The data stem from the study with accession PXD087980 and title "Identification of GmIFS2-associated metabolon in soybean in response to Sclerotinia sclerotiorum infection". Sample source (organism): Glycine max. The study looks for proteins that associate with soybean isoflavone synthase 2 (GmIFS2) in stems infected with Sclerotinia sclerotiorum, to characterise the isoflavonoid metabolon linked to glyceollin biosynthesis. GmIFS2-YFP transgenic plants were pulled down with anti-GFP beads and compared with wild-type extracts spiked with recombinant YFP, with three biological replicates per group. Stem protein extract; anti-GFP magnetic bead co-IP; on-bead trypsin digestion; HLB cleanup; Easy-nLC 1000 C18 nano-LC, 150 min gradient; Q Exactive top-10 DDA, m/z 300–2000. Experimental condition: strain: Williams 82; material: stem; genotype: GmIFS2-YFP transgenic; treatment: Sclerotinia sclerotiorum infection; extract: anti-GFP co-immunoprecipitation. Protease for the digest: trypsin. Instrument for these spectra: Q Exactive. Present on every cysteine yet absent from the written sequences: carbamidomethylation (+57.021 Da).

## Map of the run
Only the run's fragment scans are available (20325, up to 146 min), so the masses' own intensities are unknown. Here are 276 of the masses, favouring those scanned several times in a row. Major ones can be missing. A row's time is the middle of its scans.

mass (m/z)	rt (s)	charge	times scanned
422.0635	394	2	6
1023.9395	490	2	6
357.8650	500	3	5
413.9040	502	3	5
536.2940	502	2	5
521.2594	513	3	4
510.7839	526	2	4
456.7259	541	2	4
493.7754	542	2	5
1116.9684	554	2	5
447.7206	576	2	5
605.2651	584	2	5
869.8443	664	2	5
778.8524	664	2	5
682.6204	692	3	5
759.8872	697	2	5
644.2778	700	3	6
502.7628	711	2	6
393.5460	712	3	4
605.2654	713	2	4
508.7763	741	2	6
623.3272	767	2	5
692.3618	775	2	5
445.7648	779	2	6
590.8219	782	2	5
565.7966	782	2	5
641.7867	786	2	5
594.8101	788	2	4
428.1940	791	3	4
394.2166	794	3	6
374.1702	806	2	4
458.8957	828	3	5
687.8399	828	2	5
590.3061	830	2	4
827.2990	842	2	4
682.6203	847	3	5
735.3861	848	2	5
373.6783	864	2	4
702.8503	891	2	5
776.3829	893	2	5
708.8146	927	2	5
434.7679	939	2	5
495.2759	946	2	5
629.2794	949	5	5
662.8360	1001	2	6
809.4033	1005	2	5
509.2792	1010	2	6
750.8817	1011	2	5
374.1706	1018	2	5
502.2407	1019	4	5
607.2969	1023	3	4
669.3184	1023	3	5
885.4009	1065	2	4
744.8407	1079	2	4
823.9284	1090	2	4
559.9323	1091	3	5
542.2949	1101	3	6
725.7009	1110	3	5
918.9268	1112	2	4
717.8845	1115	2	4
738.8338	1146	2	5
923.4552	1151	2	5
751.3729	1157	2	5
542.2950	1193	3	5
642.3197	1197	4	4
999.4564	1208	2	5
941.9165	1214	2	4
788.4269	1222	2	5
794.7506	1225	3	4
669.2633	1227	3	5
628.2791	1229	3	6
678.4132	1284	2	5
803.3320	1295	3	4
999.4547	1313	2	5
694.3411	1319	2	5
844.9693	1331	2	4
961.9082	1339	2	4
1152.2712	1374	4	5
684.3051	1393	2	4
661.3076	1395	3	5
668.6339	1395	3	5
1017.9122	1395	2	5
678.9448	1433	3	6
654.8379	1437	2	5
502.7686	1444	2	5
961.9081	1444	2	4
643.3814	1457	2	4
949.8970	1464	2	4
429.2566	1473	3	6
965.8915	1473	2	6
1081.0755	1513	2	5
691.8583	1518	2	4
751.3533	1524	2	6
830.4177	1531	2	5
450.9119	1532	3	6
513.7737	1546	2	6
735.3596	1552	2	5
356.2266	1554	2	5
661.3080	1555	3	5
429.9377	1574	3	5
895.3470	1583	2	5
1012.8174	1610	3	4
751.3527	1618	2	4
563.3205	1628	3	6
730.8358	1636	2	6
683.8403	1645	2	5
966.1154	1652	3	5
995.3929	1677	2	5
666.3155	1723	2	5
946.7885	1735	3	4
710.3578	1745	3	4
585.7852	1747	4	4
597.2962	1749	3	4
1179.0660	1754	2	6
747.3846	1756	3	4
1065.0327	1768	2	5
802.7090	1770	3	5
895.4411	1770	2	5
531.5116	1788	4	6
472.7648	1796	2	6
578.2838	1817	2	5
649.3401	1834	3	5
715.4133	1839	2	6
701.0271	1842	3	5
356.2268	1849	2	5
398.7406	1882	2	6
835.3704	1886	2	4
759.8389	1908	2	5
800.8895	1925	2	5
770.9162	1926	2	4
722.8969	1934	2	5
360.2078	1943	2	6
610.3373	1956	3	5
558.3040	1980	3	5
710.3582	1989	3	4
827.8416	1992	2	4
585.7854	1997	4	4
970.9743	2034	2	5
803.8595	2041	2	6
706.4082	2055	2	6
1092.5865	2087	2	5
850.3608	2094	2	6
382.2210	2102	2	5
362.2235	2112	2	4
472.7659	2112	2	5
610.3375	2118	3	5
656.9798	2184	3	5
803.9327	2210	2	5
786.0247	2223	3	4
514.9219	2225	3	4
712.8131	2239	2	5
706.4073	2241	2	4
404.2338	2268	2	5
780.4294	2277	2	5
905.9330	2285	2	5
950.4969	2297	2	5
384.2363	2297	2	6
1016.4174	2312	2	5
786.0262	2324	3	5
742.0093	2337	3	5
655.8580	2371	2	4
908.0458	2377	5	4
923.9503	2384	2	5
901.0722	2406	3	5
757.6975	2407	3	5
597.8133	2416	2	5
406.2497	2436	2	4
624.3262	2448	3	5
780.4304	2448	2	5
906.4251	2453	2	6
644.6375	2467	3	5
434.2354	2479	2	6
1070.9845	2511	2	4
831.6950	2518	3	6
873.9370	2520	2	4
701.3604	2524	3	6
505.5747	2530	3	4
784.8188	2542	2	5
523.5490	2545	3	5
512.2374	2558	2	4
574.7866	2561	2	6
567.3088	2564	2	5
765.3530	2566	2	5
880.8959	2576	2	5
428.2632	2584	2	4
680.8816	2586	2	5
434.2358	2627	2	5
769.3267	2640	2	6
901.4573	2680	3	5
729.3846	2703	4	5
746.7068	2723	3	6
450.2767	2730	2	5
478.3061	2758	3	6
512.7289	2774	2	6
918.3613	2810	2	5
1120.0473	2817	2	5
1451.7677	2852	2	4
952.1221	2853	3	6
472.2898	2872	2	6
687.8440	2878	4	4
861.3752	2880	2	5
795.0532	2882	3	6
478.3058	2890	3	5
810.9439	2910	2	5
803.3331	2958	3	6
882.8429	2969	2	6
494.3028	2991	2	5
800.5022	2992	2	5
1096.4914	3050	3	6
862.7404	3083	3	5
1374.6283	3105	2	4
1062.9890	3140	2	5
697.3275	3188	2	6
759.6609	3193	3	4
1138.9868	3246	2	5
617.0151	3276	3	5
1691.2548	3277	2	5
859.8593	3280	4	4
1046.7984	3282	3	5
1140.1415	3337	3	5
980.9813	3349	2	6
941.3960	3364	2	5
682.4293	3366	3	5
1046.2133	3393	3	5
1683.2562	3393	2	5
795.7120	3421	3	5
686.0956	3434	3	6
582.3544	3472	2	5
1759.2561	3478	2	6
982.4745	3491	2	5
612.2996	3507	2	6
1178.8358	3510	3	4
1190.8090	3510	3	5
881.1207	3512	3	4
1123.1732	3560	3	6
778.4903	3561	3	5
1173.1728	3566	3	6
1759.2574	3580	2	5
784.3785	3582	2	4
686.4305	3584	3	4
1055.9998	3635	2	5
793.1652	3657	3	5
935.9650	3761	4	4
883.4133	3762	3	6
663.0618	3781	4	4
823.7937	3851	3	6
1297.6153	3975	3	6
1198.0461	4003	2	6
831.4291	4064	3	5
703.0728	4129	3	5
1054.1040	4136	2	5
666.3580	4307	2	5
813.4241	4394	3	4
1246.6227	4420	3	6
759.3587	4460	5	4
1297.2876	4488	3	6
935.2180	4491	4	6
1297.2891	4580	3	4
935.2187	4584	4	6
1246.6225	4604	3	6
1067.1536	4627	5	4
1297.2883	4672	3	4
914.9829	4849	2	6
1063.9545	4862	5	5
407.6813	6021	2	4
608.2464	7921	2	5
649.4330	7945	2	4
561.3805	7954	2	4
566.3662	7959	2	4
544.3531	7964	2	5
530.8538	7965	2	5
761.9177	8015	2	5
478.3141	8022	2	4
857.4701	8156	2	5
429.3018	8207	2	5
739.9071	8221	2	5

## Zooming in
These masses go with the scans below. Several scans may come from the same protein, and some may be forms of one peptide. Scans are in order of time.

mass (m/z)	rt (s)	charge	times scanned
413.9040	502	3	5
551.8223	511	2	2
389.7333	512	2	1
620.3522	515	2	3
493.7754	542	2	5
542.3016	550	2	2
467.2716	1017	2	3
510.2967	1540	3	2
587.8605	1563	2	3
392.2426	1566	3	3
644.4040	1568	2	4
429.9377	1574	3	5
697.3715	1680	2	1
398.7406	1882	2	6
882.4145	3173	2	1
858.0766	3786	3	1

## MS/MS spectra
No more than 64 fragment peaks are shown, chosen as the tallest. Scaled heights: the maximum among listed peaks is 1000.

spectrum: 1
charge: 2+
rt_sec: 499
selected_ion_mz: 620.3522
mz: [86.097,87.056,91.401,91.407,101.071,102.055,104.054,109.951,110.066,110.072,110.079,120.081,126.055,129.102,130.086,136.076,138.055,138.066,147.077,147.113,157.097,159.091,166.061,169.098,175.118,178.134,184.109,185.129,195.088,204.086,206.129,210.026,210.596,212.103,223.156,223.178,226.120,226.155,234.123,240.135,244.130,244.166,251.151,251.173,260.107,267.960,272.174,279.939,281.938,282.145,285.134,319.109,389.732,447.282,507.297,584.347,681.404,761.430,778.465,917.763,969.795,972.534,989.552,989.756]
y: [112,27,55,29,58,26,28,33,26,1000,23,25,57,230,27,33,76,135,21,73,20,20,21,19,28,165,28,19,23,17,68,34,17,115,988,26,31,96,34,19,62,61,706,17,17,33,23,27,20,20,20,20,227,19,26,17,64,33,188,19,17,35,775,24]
Peak annotations:
y1 +R	175.118
y2 +P	272.174
y5 +SPK	584.347
y6 +P	681.404
y7 +P	778.465
y7++	389.732
y9 +PN	989.552
b2 +HL	251.151
y7-NH3	761.430
y9-NH3	972.534
a2	223.156
PN-CO internal	184.109
PN internal	212.103
PK internal	226.155
PPS internal	282.145
L/I immonium	86.097
N immonium	87.056
H immonium	110.072
First choice: HLPNPPSPKPR [99%]
Source protein: 2-hydroxyisoflavanone synthase (IFS2, Q9SWR5)

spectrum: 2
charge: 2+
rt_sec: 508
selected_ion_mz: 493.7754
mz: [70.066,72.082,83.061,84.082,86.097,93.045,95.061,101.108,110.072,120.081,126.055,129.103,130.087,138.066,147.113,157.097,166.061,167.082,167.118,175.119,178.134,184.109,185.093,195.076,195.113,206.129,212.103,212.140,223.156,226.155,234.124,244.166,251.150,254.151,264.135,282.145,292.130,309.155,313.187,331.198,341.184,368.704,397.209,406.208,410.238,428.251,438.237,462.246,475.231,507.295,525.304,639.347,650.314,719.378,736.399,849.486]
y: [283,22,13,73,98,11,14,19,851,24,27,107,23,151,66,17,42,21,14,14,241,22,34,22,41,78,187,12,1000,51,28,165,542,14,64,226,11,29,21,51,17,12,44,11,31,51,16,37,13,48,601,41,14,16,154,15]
Relative to scan 1, the neutral mass is about 253.15 Da lighter. The peaks in common include scan 1's b2. Shifted by that mass: that scan's y5 to 331.198 (y3 here), y6 to 428.251 (y4 here), y7 to 525.304 (y5 here), y9 to 736.399 (y7 here).
Peak annotations:
y1 +K	147.113
y2 +P	244.166
y3 +S	331.198
y4 +P	428.251
y5 +P	525.304
y6 +N	639.347
y7 +P	736.399
y7++	368.704
y8 +L	849.486
b2 +HL	251.150
b4 +PN	462.246
y1-H2O	129.103
y1-NH3	130.087
y2-H2O	226.155
y3-H2O	313.187
y4-H2O	410.238
y5-H2O	507.295
y5-H2O++	254.151
y7-NH3	719.378
a2	223.156
PS-CO internal	157.097
PS-H2O internal	167.082
PP-CO internal	167.118
PN-CO internal	184.109
PS internal	185.093
PP internal	195.113
PN internal	212.103
PPS-H2O internal	264.135
PPS internal	282.145
PNP internal	309.155
PNPP internal	406.208
P immonium	70.066
K-NH3 immonium	84.082
L/I immonium	86.097
K immonium	101.108
H immonium	110.072
First choice: HLPNPPSPK [99%]
Source protein: 2-hydroxyisoflavanone synthase (IFS2, Q9SWR5)

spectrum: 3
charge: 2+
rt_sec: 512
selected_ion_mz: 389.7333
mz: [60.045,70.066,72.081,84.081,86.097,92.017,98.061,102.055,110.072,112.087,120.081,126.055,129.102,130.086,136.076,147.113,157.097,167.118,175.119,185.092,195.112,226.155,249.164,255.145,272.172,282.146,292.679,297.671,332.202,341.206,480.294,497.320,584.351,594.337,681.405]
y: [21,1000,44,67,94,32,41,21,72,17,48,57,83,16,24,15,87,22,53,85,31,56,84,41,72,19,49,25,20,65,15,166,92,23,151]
Relative to scan 1, this peptide measures about 461.24 Da lighter. Shared peaks include scan 1's y1, y2, y5 and y6.
Peak annotations:
y1 +R	175.119
y2 +P	272.172
y4 +PK	497.320
y4++	249.164
y5 +S	584.351
y5++	292.679
y6 +P	681.405
y6++	341.206
b2 +PP	195.112
b3 +S	282.146
y2-NH3	255.145
y4-NH3	480.294
y6-H2O++	332.202
a2	167.118
PS-CO internal	157.097
PS internal	185.092
PK internal	226.155
S immonium	60.045
P immonium	70.066
K-NH3 immonium	84.081
R-NH3 immonium	112.087
First choice: PPSPKPR [95%]
Source protein: 2-hydroxyisoflavanone synthase (IFS2, Q9SWR5)

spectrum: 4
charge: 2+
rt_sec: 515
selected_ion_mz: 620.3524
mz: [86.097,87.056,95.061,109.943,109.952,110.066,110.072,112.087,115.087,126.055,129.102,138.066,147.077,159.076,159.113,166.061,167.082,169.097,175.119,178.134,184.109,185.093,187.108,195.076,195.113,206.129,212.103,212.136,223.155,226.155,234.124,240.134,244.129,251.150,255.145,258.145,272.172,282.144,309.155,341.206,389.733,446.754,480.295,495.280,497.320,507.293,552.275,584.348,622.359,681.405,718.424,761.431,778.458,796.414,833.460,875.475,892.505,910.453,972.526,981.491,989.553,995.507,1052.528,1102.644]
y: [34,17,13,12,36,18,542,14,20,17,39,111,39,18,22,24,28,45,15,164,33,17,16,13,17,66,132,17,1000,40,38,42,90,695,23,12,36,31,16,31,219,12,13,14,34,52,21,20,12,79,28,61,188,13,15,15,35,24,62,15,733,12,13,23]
The same precursor as scan 1 and at about the same time. Recurring here: that scan's b2, y1, y2, y5, y6, y7, y7++ and y9.
Peak annotations:
y1 +R	175.119
y2 +P	272.172
y4 +PK	497.320
y5 +S	584.348
y6 +P	681.405
y6++	341.206
y7 +P	778.458
y7++	389.733
y8 +N	892.505
y8++	446.754
y9 +P	989.553
y9++	495.280
y10 +L	1102.644
b2 +HL	251.150
y2-NH3	255.145
y4-NH3	480.295
y7-NH3	761.431
y8-NH3	875.475
y9-NH3	972.526
a2	223.155
PS-H2O internal	167.082
PN-CO internal	184.109
PS internal	185.093
PP internal	195.113
PN internal	212.103
PK internal	226.155
PPS internal	282.144
PNP internal	309.155
PPSPK internal	507.293
L/I immonium	86.097
N immonium	87.056
H immonium	110.072
R-NH3 immonium	112.087
First choice: HLPNPPSPKPR [99%]
Source protein: 2-hydroxyisoflavanone synthase (IFS2, Q9SWR5)

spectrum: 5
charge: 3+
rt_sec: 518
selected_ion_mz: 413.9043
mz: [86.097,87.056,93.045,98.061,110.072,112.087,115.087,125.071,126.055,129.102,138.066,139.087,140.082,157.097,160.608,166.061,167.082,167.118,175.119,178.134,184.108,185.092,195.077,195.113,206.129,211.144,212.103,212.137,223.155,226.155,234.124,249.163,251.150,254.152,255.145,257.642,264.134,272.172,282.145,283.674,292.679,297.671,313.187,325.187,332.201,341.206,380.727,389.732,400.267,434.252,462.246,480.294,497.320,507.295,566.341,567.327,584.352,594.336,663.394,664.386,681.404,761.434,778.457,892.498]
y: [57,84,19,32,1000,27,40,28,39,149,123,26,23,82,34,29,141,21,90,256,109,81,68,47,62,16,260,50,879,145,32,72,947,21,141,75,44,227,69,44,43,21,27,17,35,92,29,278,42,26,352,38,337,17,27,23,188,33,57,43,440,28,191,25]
Same neutral mass as scan 4, in a different charge state and at about the same time. Shared peaks include that scan's y2, y4, y5, y6, y6++, y7, y7++ and y8.
Peak annotations:
y1 +R	175.119
y2 +P	272.172
y3 +K	400.267
y4 +P	497.320
y4++	249.163
y5 +S	584.352
y5++	292.679
y6 +P	681.404
y6++	341.206
y7 +P	778.457
y7++	389.732
y8 +N	892.498
b2 +HL	251.150
b4 +PN	462.246
y2-NH3	255.145
y4-NH3	480.294
y5-H2O	566.341
y5-NH3	567.327
y5-H2O++	283.674
y6-H2O	663.394
y6-H2O++	332.201
y7-NH3	761.434
y7-H2O++	380.727
a2	223.155
a4	434.252
PS-CO internal	157.097
PS-H2O internal	167.082
PP-CO internal	167.118
PN-CO internal	184.108
PS internal	185.092
PP internal	195.113
LP internal	211.144
PN internal	212.103
PK internal	226.155
PPS-H2O internal	264.134
PPS internal	282.145
SPK internal	313.187
LPN internal	325.187
PPSPK internal	507.295
L/I immonium	86.097
N immonium	87.056
H immonium	110.072
R-NH3 immonium	112.087
First choice: HLPNPPSPKPR [99%]
Source protein: 2-hydroxyisoflavanone synthase (IFS2, Q9SWR5)

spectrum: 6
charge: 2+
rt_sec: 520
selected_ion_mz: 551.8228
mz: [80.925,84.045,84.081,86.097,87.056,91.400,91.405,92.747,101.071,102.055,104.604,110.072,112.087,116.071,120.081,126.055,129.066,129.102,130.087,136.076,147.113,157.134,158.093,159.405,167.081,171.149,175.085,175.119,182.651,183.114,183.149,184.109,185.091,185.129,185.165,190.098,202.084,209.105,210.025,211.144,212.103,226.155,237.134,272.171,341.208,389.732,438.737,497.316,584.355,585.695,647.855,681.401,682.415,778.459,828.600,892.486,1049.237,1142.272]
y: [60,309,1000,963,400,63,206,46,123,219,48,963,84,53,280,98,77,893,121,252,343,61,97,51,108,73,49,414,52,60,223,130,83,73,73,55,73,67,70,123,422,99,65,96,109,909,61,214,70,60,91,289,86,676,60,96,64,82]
Against scan 1, the neutral mass is about 137.06 Da lighter. Shared peaks include that scan's y1, y2, y5, y6, y7 and y7++.
Peak annotations:
y1 +R	175.119
y2 +P	272.171
y4 +PK	497.316
y5 +S	584.355
y6 +P	681.401
y6++	341.208
y7 +P	778.459
y7++	389.732
y8 +N	892.486
b2 +LP	211.144
y1-NH3	158.093
a2	183.149
K-NH3 immonium	84.081
L/I immonium	86.097
N immonium	87.056
R-NH3 immonium	112.087
First choice: LPNPPSPKPR [99%]
Source protein: 2-hydroxyisoflavanone synthase (IFS2, Q9SWR5)

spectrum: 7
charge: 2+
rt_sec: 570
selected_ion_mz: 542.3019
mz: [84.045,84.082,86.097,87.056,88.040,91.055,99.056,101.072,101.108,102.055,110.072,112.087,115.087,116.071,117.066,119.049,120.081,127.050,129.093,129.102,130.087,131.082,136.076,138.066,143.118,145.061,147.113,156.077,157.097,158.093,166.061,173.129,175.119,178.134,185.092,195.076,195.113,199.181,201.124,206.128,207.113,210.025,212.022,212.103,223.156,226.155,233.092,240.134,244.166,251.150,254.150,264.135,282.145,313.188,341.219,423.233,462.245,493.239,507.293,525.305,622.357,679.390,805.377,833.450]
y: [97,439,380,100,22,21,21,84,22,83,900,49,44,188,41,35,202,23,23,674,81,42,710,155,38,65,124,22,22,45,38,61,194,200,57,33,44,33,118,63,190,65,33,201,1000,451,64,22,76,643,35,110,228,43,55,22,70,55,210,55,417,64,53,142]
Relative to scan 2, the neutral mass is about 97.05 Da heavier. Shared peaks include that scan's b2 and b4. Moved by the same mass: scan 2's y1 to 244.166 (y2 here), y2 to 341.219 (y3 here), y4 to 525.305 (y5 here), y5 to 622.357 (y6 here), y7 to 833.450 (y8 here).
Peak annotations:
y1 +P	116.071
y2 +K	244.166
y3 +P	341.219
y5 +PS	525.305
y6 +P	622.357
y8 +PN	833.450
b2 +HL	251.150
b4 +PN	462.245
y2-H2O	226.155
y5-H2O	507.293
y5-H2O++	254.150
a2	223.156
PS-CO internal	157.097
PS internal	185.092
PP internal	195.113
PN internal	212.103
PPS-H2O internal	264.135
PPS internal	282.145
SPK internal	313.188
PNPPS internal	493.239
K-NH3 immonium	84.082
L/I immonium	86.097
N immonium	87.056
K immonium	101.108
H immonium	110.072
First choice: HLPNPPSPKP [99%]
Source protein: 2-hydroxyisoflavanone synthase (IFS2, Q9SWR5)

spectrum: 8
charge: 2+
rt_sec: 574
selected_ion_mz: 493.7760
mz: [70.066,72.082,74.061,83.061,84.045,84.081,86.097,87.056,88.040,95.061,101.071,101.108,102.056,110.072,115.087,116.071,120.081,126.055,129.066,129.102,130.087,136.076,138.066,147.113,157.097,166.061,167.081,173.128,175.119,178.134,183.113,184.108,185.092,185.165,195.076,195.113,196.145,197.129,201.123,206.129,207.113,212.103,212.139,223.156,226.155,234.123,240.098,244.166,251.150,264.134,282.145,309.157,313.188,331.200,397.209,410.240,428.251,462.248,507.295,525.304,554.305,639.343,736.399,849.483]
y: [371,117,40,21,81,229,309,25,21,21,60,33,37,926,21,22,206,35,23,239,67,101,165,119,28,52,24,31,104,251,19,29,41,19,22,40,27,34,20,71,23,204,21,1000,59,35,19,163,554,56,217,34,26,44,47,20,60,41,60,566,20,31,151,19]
Same precursor as scan 2. Recurring here: scan 2's y1, y2, y3, y4, y5, y6, y7 and y8.
Peak annotations:
y1 +K	147.113
y2 +P	244.166
y3 +S	331.200
y4 +P	428.251
y5 +P	525.304
y6 +N	639.343
y7 +P	736.399
y8 +L	849.483
b2 +HL	251.150
b4 +PN	462.248
y1-H2O	129.102
y1-NH3	130.087
y2-H2O	226.155
y3-H2O	313.188
y4-H2O	410.240
y5-H2O	507.295
a2	223.156
PS-CO internal	157.097
PS-H2O internal	167.081
PN-CO internal	184.108
PS internal	185.092
PP internal	195.113
PN internal	212.103
PPS-H2O internal	264.134
PPS internal	282.145
PNP internal	309.157
P immonium	70.066
K-NH3 immonium	84.081
L/I immonium	86.097
N immonium	87.056
K immonium	101.108
H immonium	110.072
First choice: HLPNPPSPK [99%]
Source protein: 2-hydroxyisoflavanone synthase (IFS2, Q9SWR5)

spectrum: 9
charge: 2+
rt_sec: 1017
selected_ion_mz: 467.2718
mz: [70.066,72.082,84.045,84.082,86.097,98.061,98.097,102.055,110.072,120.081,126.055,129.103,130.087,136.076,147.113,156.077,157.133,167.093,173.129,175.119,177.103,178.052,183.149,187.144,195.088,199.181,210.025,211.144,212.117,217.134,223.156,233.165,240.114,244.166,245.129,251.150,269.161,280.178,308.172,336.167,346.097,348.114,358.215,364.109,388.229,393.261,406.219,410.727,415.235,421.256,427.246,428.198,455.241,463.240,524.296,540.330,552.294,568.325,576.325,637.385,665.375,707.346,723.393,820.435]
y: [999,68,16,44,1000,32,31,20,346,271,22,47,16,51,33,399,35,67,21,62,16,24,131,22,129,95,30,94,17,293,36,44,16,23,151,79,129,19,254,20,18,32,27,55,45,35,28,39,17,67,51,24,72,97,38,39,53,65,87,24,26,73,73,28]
Peak annotations:
y1 +H	156.077
y2 +L	269.161
y3 +H	406.219
y4 +G	463.240
y5 +I	576.325
y6 +F	723.393
y7++ +P	410.727
b2 +LP	211.144
b3 +F	358.215
b6 +IGH	665.375
y2-H2O	251.150
a2	183.149
a6	637.385
GH-CO internal	167.093
GH internal	195.088
PF-CO internal	217.134
PF internal	245.129
IGH internal	308.172
PFIG internal	415.235
IGHL internal	421.256
FIGH internal	455.241
PFIGH internal	552.294
P immonium	70.066
L/I immonium	86.097
H immonium	110.072
F immonium	120.081
First choice: LPFIGHLH [99%]
Source protein: 2-hydroxyisoflavanone synthase (IFS2, Q9SWR5)

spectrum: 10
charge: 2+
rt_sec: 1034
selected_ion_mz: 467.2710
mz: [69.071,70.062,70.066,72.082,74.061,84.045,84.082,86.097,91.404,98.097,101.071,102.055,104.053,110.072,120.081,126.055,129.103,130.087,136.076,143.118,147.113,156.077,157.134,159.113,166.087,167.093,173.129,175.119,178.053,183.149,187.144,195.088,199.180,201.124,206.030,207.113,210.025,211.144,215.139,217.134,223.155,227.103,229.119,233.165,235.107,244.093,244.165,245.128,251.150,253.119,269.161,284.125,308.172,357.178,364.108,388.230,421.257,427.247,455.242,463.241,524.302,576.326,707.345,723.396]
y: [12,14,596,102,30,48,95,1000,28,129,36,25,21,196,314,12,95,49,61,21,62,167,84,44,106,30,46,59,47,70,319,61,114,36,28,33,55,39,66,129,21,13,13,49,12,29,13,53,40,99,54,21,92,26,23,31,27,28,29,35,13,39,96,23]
Same precursor as scan 9 and at about the same time. Shared peaks include scan 9's b2, y1, y2, y4, y5 and y6.
Peak annotations:
y1 +H	156.077
y2 +L	269.161
y4 +GH	463.241
y5 +I	576.326
y6 +F	723.396
b2 +LP	211.144
y2-H2O	251.150
a2	183.149
GH-CO internal	167.093
GH internal	195.088
PF-CO internal	217.134
PF internal	245.128
IGH internal	308.172
IGHL internal	421.257
FIGH internal	455.242
P immonium	70.066
L/I immonium	86.097
H immonium	110.072
F immonium	120.081
First choice: LPFIGHLH [60%]; alternatively another sequence or form [40%]
Source protein: 2-hydroxyisoflavanone synthase (IFS2, Q9SWR5), if the peptide is right

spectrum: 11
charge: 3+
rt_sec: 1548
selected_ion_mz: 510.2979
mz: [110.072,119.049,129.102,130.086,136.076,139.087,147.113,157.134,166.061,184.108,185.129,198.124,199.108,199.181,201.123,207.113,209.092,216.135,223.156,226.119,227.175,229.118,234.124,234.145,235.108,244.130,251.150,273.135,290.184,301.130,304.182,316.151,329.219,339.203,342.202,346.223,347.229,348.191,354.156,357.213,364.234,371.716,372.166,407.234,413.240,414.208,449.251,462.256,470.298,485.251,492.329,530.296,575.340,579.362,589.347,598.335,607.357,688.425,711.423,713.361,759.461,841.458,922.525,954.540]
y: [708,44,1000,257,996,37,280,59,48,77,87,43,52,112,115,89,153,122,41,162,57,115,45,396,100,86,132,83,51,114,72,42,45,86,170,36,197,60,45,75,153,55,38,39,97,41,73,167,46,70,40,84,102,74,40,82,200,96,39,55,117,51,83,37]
Peak annotations:
y1 +K	147.113
y2 +S	234.145
y3 +L	347.229
y4 +D	462.256
y5 +I	575.340
y6 +L	688.425
y7 +A	759.461
y8 +Y	922.525
y9++ +H	530.296
b2 +DK	244.130
b3 +L	357.213
b4 +L	470.298
b5 +H	607.357
b5++	304.182
b7 +YA	841.458
b8 +L	954.540
y1-H2O	129.102
y1-NH3	130.086
b2-H2O	226.119
b3-H2O	339.203
b5-H2O	589.347
a2	216.135
a3	329.219
a5	579.362
AL-CO internal	157.134
AL internal	185.129
LL-CO internal	199.181
LS internal	201.123
YA-CO internal	207.113
LH-CO internal	223.156
LL internal	227.175
ID internal	229.118
YA internal	235.108
LH internal	251.150
HY-CO internal	273.135
HY internal	301.130
DLS internal	316.151
LID internal	342.202
YAL internal	348.191
LLH internal	364.234
HYA internal	372.166
ALID internal	413.240
LHYA internal	485.251
KLLH internal	492.329
H immonium	110.072
Y immonium	136.076
First choice: DKLLHYALIDLSK [99%]
Source protein: 2-hydroxyisoflavanone synthase (IFS2, Q9SWR5)

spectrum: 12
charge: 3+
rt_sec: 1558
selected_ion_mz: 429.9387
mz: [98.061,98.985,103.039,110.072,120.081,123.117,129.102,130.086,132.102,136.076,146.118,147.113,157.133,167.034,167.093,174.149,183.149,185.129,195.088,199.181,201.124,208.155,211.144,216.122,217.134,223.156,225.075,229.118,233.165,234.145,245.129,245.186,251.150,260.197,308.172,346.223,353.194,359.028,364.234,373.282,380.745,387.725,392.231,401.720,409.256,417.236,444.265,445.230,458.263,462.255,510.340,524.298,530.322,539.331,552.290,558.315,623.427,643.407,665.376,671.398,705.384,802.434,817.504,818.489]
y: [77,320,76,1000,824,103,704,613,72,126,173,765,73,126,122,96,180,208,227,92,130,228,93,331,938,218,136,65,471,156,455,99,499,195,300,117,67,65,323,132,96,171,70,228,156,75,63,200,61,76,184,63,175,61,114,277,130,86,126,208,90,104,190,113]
Relative to scan 9, this peptide measures about 354.27 Da heavier. The peaks in common include scan 9's b2 and b6. Shifted by that mass: that scan's y1 to 510.340 (y4 here), y2 to 623.427 (y5 here), y4 to 817.504 (y7 here).
Peak annotations:
y1 +K	147.113
y2 +L	260.197
y3 +L	373.282
y4 +H	510.340
y5 +L	623.427
y6++ +H	380.745
y7 +G	817.504
y7++	409.256
y9++ +FI	539.331
b2 +LP	211.144
b6	665.376
b8++ +LH	458.263
y1-H2O	129.102
y1-NH3	130.086
a2	183.149
IGH internal	308.172
LHL internal	364.234
GHLH internal	445.230
PFIGH internal	552.290
H immonium	110.072
F immonium	120.081
First choice: LPFIGHLHLLK [99%]
Source protein: 2-hydroxyisoflavanone synthase (IFS2, Q9SWR5)

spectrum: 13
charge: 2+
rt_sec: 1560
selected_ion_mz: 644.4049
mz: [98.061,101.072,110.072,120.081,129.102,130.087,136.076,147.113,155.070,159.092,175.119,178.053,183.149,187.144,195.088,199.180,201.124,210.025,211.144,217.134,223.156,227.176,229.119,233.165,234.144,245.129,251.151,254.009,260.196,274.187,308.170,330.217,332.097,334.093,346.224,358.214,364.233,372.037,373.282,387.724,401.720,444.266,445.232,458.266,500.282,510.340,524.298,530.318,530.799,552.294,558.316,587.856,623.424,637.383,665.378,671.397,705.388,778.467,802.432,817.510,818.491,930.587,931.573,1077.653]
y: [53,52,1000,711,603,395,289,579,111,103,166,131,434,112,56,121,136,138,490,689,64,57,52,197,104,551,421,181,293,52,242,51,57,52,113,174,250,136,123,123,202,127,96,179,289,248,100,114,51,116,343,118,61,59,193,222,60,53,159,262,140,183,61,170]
Same neutral mass as scan 12, at another charge and at about the same time. Recurring here: that scan's b6, b8++, y1, y2, y3, y4, y5 and y7.
Peak annotations:
y1 +K	147.113
y2 +L	260.196
y3 +L	373.282
y4 +H	510.340
y5 +L	623.424
y7 +GH	817.510
y8 +I	930.587
y9 +F	1077.653
y10++ +P	587.856
b2 +LP	211.144
b3 +F	358.214
b6 +IGH	665.378
b7 +L	778.467
b8++ +H	458.266
y1-H2O	129.102
y1-NH3	130.087
a2	183.149
a3	330.217
a6	637.383
GH internal	195.088
LL-CO internal	199.180
PF-CO internal	217.134
HL-CO internal	223.156
LL internal	227.176
PF internal	245.129
HL internal	251.151
IGH internal	308.170
LHL internal	364.233
GHLH internal	445.232
PFIGH internal	552.294
H immonium	110.072
F immonium	120.081
First choice: LPFIGHLHLLK [99%]
Source protein: 2-hydroxyisoflavanone synthase (IFS2, Q9SWR5)

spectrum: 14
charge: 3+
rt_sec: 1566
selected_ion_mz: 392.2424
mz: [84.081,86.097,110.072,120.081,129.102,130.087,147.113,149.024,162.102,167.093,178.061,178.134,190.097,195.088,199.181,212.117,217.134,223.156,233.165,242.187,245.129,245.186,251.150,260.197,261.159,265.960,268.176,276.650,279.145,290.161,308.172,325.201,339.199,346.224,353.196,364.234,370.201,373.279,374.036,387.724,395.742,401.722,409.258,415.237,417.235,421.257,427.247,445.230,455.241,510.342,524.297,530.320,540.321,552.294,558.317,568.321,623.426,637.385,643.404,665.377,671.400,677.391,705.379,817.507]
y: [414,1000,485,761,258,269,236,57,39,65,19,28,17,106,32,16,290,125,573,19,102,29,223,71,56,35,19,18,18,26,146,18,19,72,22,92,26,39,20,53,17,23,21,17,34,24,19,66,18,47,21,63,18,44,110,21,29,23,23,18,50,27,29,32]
Compared with scan 12, the neutral mass is about 113.09 Da lighter. Shared peaks include scan 12's y1, y2, y3, y4, y5, y7 and y7++. Moved by the same mass, divided by the ion's charge: that scan's b6 to 552.294 (b5 here), b8++ to 401.722 (b7++ here).
Peak annotations:
y1 +K	147.113
y2 +L	260.197
y3 +L	373.279
y4 +H	510.342
y5 +L	623.426
y7 +GH	817.507
y7++	409.258
b2 +PF	245.129
b4 +IG	415.237
b5 +H	552.294
b5++	276.650
b6 +L	665.377
b7++ +H	401.722
y1-H2O	129.102
y1-NH3	130.087
y2-H2O	242.187
a2	217.134
a5	524.297
a6	637.385
GH-CO internal	167.093
GH internal	195.088
HL-CO internal	223.156
FI-CO internal	233.165
HL internal	251.150
FI internal	261.159
IGH internal	308.172
LHL internal	364.234
IGHL internal	421.257
GHLH internal	445.230
FIGH internal	455.241
K-NH3 immonium	84.081
L/I immonium	86.097
H immonium	110.072
F immonium	120.081
First choice: PFIGHLHLLK [99%]
Source protein: 2-hydroxyisoflavanone synthase (IFS2, Q9SWR5)

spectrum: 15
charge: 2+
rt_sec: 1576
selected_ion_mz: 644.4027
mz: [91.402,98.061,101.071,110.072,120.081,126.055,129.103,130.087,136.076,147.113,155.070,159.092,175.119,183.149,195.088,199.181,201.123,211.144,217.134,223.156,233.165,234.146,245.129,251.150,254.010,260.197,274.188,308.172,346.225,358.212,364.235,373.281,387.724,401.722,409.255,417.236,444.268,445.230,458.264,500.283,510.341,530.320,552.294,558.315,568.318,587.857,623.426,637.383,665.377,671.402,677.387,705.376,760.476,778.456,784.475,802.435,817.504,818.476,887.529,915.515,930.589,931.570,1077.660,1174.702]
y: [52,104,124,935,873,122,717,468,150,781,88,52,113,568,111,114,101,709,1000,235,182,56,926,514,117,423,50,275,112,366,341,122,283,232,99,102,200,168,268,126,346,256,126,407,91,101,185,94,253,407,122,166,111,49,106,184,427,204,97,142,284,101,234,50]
Same neutral mass as scan 12, in a different charge state and at about the same time. Shared peaks include that scan's b8++, y1, y2, y3, y4, y5, y7 and y7++.
Peak annotations:
y1 +K	147.113
y2 +L	260.197
y3 +L	373.281
y4 +H	510.341
y5 +L	623.426
y6 +H	760.476
y7 +G	817.504
y7++	409.255
y8 +I	930.589
y9 +F	1077.660
y10 +P	1174.702
y10++	587.857
b2 +LP	211.144
b3 +F	358.212
b6 +IGH	665.377
b7 +L	778.456
b8 +H	915.515
b8++	458.264
y1-H2O	129.103
y1-NH3	130.087
a2	183.149
a6	637.383
a8	887.529
GH internal	195.088
PF-CO internal	217.134
HL-CO internal	223.156
PF internal	245.129
HL internal	251.150
IGH internal	308.172
LHL internal	364.235
GHLH internal	445.230
PFIGH internal	552.294
H immonium	110.072
F immonium	120.081
First choice: LPFIGHLHLLK [99%]
Source protein: 2-hydroxyisoflavanone synthase (IFS2, Q9SWR5)

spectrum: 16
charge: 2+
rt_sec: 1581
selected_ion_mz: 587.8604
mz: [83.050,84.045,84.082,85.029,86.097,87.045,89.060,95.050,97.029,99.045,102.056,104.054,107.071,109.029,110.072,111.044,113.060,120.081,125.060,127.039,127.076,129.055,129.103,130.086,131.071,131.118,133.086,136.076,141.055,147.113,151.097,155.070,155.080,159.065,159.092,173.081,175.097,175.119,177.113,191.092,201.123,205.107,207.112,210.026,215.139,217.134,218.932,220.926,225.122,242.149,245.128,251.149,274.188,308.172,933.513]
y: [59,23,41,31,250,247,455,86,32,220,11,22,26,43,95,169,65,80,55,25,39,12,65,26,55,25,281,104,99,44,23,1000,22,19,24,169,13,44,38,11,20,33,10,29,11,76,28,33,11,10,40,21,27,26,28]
Peak annotations: -
First choice: no reliable match

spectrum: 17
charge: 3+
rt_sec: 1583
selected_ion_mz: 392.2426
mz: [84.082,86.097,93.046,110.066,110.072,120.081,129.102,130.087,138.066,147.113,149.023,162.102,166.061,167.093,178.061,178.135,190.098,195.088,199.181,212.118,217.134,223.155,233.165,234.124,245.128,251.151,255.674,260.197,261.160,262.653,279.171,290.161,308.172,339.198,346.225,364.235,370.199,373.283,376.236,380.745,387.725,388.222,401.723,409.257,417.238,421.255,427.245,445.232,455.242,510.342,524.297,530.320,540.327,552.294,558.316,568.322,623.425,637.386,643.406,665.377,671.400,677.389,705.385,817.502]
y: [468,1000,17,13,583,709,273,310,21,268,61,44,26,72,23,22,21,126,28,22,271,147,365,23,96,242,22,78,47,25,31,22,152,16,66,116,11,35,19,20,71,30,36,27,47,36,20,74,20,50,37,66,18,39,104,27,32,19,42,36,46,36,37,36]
The same precursor as scan 14 and at about the same time. The peaks in common include that scan's b7++, y1, y2, y3, y4, y5, y7 and y7++.
Peak annotations:
y1 +K	147.113
y2 +L	260.197
y3 +L	373.283
y4 +H	510.342
y4++	255.674
y5 +L	623.425
y6++ +H	380.745
y7 +G	817.502
y7++	409.257
b2 +PF	245.128
b5 +IGH	552.294
b6 +L	665.377
b7++ +H	401.723
y1-H2O	129.102
y1-NH3	130.087
a2	217.134
a5	524.297
a6	637.386
GH-CO internal	167.093
GH internal	195.088
HL-CO internal	223.155
FI-CO internal	233.165
HL internal	251.151
FI internal	261.160
IGH internal	308.172
LHL internal	364.235
IGHL internal	421.255
GHLH internal	445.232
FIGH internal	455.242
K-NH3 immonium	84.082
L/I immonium	86.097
H immonium	110.072
F immonium	120.081
First choice: PFIGHLHLLK [99%]
Source protein: 2-hydroxyisoflavanone synthase (IFS2, Q9SWR5)

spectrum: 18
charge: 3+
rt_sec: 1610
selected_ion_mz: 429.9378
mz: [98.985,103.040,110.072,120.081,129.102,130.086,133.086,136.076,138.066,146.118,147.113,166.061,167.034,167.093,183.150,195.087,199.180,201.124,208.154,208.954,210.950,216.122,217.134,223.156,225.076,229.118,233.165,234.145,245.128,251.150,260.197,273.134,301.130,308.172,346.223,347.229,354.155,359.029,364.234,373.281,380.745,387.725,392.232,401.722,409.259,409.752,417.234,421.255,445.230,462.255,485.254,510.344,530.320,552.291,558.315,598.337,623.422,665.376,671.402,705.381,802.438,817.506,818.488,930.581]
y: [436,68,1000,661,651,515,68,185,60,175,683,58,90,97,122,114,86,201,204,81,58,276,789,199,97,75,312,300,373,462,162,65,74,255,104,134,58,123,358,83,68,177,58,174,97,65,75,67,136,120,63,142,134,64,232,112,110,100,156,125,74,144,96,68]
Same neutral mass as scan 15, in a different charge state. Recurring here: scan 15's y1, y2, y3, y4, y5, y7, y7++ and y8.
Peak annotations:
y1 +K	147.113
y2 +L	260.197
y3 +L	373.281
y4 +H	510.344
y5 +L	623.422
y6++ +H	380.745
y7 +G	817.506
y7++	409.259
y8 +I	930.581
b6	665.376
y1-H2O	129.102
y1-NH3	130.086
a2	183.150
IGH internal	308.172
IGHL internal	421.255
GHLH internal	445.230
PFIGH internal	552.291
H immonium	110.072
F immonium	120.081
First choice: LPFIGHLHLLK [99%]
Source protein: 2-hydroxyisoflavanone synthase (IFS2, Q9SWR5)
Probably mixed in: LLHYALIDLSK (3+, m/z 429.26): y2 234.145, y3 347.229, b3 364.234, y4 462.255, b5 598.337

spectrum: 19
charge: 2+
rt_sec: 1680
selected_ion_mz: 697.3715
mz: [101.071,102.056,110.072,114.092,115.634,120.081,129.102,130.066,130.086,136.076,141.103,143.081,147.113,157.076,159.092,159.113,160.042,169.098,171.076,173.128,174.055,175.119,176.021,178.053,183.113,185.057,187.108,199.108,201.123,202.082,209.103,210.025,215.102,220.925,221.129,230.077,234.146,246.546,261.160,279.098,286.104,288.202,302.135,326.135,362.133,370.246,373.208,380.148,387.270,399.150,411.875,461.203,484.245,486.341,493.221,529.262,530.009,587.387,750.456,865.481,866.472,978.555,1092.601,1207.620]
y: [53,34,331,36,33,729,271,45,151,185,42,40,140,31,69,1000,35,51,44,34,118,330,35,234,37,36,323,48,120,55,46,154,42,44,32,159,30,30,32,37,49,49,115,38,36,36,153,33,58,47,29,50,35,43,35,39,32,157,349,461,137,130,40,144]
Peak annotations:
y1 +R	175.119
y2 +L	288.202
y3 +V	387.270
y4 +V	486.341
y5 +T	587.387
y6 +Y	750.456
y7 +D	865.481
y8 +I	978.555
y9 +N	1092.601
y10 +D	1207.620
b2 +SV	187.108
b3 +D	302.135
b5 +NI	529.262
y3-NH3	370.246
b2-H2O	169.098
b4-NH3	399.150
a2	159.113
TV-CO internal	173.128
TV-H2O internal	183.113
TV internal	201.123
DN-CO internal	202.082
VD internal	215.102
DN internal	230.077
DY internal	279.098
Y immonium	136.076
First choice: SVDNIDYTVVLR [99%]
Source protein: Ketose-bisphosphate aldolase class-II family protein (LOC100779987, K7L0V1)

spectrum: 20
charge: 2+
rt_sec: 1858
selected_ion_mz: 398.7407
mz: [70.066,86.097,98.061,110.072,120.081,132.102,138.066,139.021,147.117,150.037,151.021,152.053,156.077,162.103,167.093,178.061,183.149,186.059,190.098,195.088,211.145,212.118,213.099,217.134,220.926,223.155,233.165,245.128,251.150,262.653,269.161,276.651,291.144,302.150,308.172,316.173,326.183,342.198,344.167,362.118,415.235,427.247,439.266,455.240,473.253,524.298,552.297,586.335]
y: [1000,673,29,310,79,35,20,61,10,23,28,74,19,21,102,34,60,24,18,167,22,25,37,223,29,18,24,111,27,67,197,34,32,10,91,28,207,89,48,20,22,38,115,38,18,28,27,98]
Relative to scan 9, the neutral mass is about 137.06 Da lighter. Recurring here: that scan's b2. Moved by the same mass: that scan's y2 to 132.102 (y1 here), y3 to 269.161 (y2 here), y4 to 326.183 (y3 here), y5 to 439.266 (y4 here), y6 to 586.335 (y5 here).
Peak annotations:
y1 +L	132.102
y2 +H	269.161
y3 +G	326.183
y4 +I	439.266
y5 +F	586.335
y6++ +P	342.198
b2 +LP	211.145
y2-H2O	251.150
y3-H2O	308.172
a2	183.149
GH-CO internal	167.093
GH internal	195.088
PF-CO internal	217.134
PF internal	245.128
PFIG internal	415.235
FIGH internal	455.240
PFIGH internal	552.297
P immonium	70.066
L/I immonium	86.097
H immonium	110.072
F immonium	120.081
First choice: LPFIGHL [99%]
Source protein: 2-hydroxyisoflavanone synthase (IFS2, Q9SWR5)

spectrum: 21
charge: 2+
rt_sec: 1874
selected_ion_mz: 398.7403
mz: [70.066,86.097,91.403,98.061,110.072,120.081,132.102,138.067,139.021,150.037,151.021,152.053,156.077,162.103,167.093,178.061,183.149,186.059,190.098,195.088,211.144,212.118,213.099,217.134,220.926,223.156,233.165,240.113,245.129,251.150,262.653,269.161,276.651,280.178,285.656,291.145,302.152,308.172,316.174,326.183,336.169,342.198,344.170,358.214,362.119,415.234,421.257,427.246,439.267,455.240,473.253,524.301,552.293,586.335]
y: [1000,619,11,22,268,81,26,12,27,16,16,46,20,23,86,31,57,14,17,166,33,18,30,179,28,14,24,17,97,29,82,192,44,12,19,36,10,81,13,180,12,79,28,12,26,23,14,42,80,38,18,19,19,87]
The same precursor as scan 20 and at about the same time. Recurring here: scan 20's b2, y1, y2, y3, y4, y5 and y6++.
Peak annotations:
y1 +L	132.102
y2 +H	269.161
y3 +G	326.183
y4 +I	439.267
y5 +F	586.335
y6++ +P	342.198
b2 +LP	211.144
b3 +F	358.214
y2-H2O	251.150
y3-H2O	308.172
y4-H2O	421.257
a2	183.149
GH-CO internal	167.093
GH internal	195.088
PF-CO internal	217.134
PF internal	245.129
PFIG internal	415.234
FIGH internal	455.240
PFIGH internal	552.293
P immonium	70.066
L/I immonium	86.097
H immonium	110.072
F immonium	120.081
First choice: LPFIGHL [99%]
Source protein: 2-hydroxyisoflavanone synthase (IFS2, Q9SWR5)

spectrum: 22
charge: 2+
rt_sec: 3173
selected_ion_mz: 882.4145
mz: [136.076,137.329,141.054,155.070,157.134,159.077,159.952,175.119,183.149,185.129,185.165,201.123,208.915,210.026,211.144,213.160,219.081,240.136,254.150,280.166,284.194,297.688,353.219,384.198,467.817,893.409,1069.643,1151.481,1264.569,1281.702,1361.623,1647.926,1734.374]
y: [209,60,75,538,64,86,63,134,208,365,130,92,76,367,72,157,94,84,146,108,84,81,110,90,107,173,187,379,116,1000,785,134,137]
Peak annotations:
y1 +R	175.119
y7	893.409
y9 +EE	1151.481
y10 +I	1264.569
y11 +P	1361.623
b2 +LA	185.129
a2	157.134
First choice: LAMSPIEEMEEEISR [90%]
Source protein: Ketose-bisphosphate aldolase class-II family protein (LOC100779987, K7L0V1)

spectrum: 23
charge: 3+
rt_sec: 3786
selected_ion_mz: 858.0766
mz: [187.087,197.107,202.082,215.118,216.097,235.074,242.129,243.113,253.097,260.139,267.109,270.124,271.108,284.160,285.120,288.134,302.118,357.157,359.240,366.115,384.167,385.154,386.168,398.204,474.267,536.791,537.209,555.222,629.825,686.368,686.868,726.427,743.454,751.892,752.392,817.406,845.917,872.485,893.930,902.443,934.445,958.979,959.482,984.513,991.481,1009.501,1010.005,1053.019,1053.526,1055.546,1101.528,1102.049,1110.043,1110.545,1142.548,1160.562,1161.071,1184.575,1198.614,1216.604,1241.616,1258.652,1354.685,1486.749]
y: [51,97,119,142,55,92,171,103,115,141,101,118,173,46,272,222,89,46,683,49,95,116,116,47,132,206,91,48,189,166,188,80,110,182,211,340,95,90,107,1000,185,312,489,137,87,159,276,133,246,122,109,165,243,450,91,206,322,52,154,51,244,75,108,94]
Peak annotations:
y3 +IAR	359.240
y4 +D	474.267
y6 +IR	743.454
b2 +WT	288.134
y6-NH3	726.427
y13-H2O	1486.749
y21-H2O++	1184.575
b2-H2O	270.124
b3-H2O	384.167
b3-NH3	385.154
a2	260.139
First choice: WTNSTISM[Oxidation]MMLGEAEMIRDIAR [20%]; alternatively WTNSTISMM[Oxidation]MLGEAEMIRDIAR [15%]; alternatively WTNSTISMMM[Oxidation]LGEAEMIRDIAR [15%]; alternatively WTNSTISMMMLGEAEM[Oxidation]IRDIAR [10%]; alternatively another sequence or form [40%]
Source protein: a variant or close relative of 2-hydroxyisoflavanone synthase (IFS2, Q9SWR5), if the peptide is right

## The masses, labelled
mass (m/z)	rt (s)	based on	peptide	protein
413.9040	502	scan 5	HLPNPPSPKPR	IFS2
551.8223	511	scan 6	LPNPPSPKPR	IFS2
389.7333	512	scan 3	PPSPKPR	IFS2
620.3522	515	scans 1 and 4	HLPNPPSPKPR	IFS2
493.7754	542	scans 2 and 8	HLPNPPSPK	IFS2
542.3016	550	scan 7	HLPNPPSPKP	IFS2
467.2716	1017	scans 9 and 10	LPFIGHLH	IFS2
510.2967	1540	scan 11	DKLLHYALIDLSK	IFS2
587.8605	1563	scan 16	not assigned	-
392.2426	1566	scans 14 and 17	PFIGHLHLLK	IFS2
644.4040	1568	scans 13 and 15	LPFIGHLHLLK	IFS2
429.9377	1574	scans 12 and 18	LPFIGHLHLLK	IFS2
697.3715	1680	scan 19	SVDNIDYTVVLR	Ketose-bisphosphate aldolase class-II family protein (K7L0V1)
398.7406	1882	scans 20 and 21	LPFIGHL	IFS2
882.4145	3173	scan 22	LAMSPIEEMEEEISR	Ketose-bisphosphate aldolase class-II family protein (K7L0V1)
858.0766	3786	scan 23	WTNSTISM[Oxidation]MMLGEAEMIRDIAR (only a guess)	a variant or close relative of IFS2, if the peptide is right

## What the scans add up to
- Scans 1, 2, 3, 4, 5, 6, 7, 8, 9, 11, 12, 13, 14, 15, 17, 18, 20 and 21: 10 peptides of 2-hydroxyisoflavanone synthase (IFS2, Q9SWR5). These scans cover residues 31-65 of its 521 residues. Scans 10 and 23 may belong here too.
- Scans 19 and 22: 2 peptides of Ketose-bisphosphate aldolase class-II family protein (LOC100779987, K7L0V1). These scans cover residues 726-737 and 954-968 of its 1376 residues.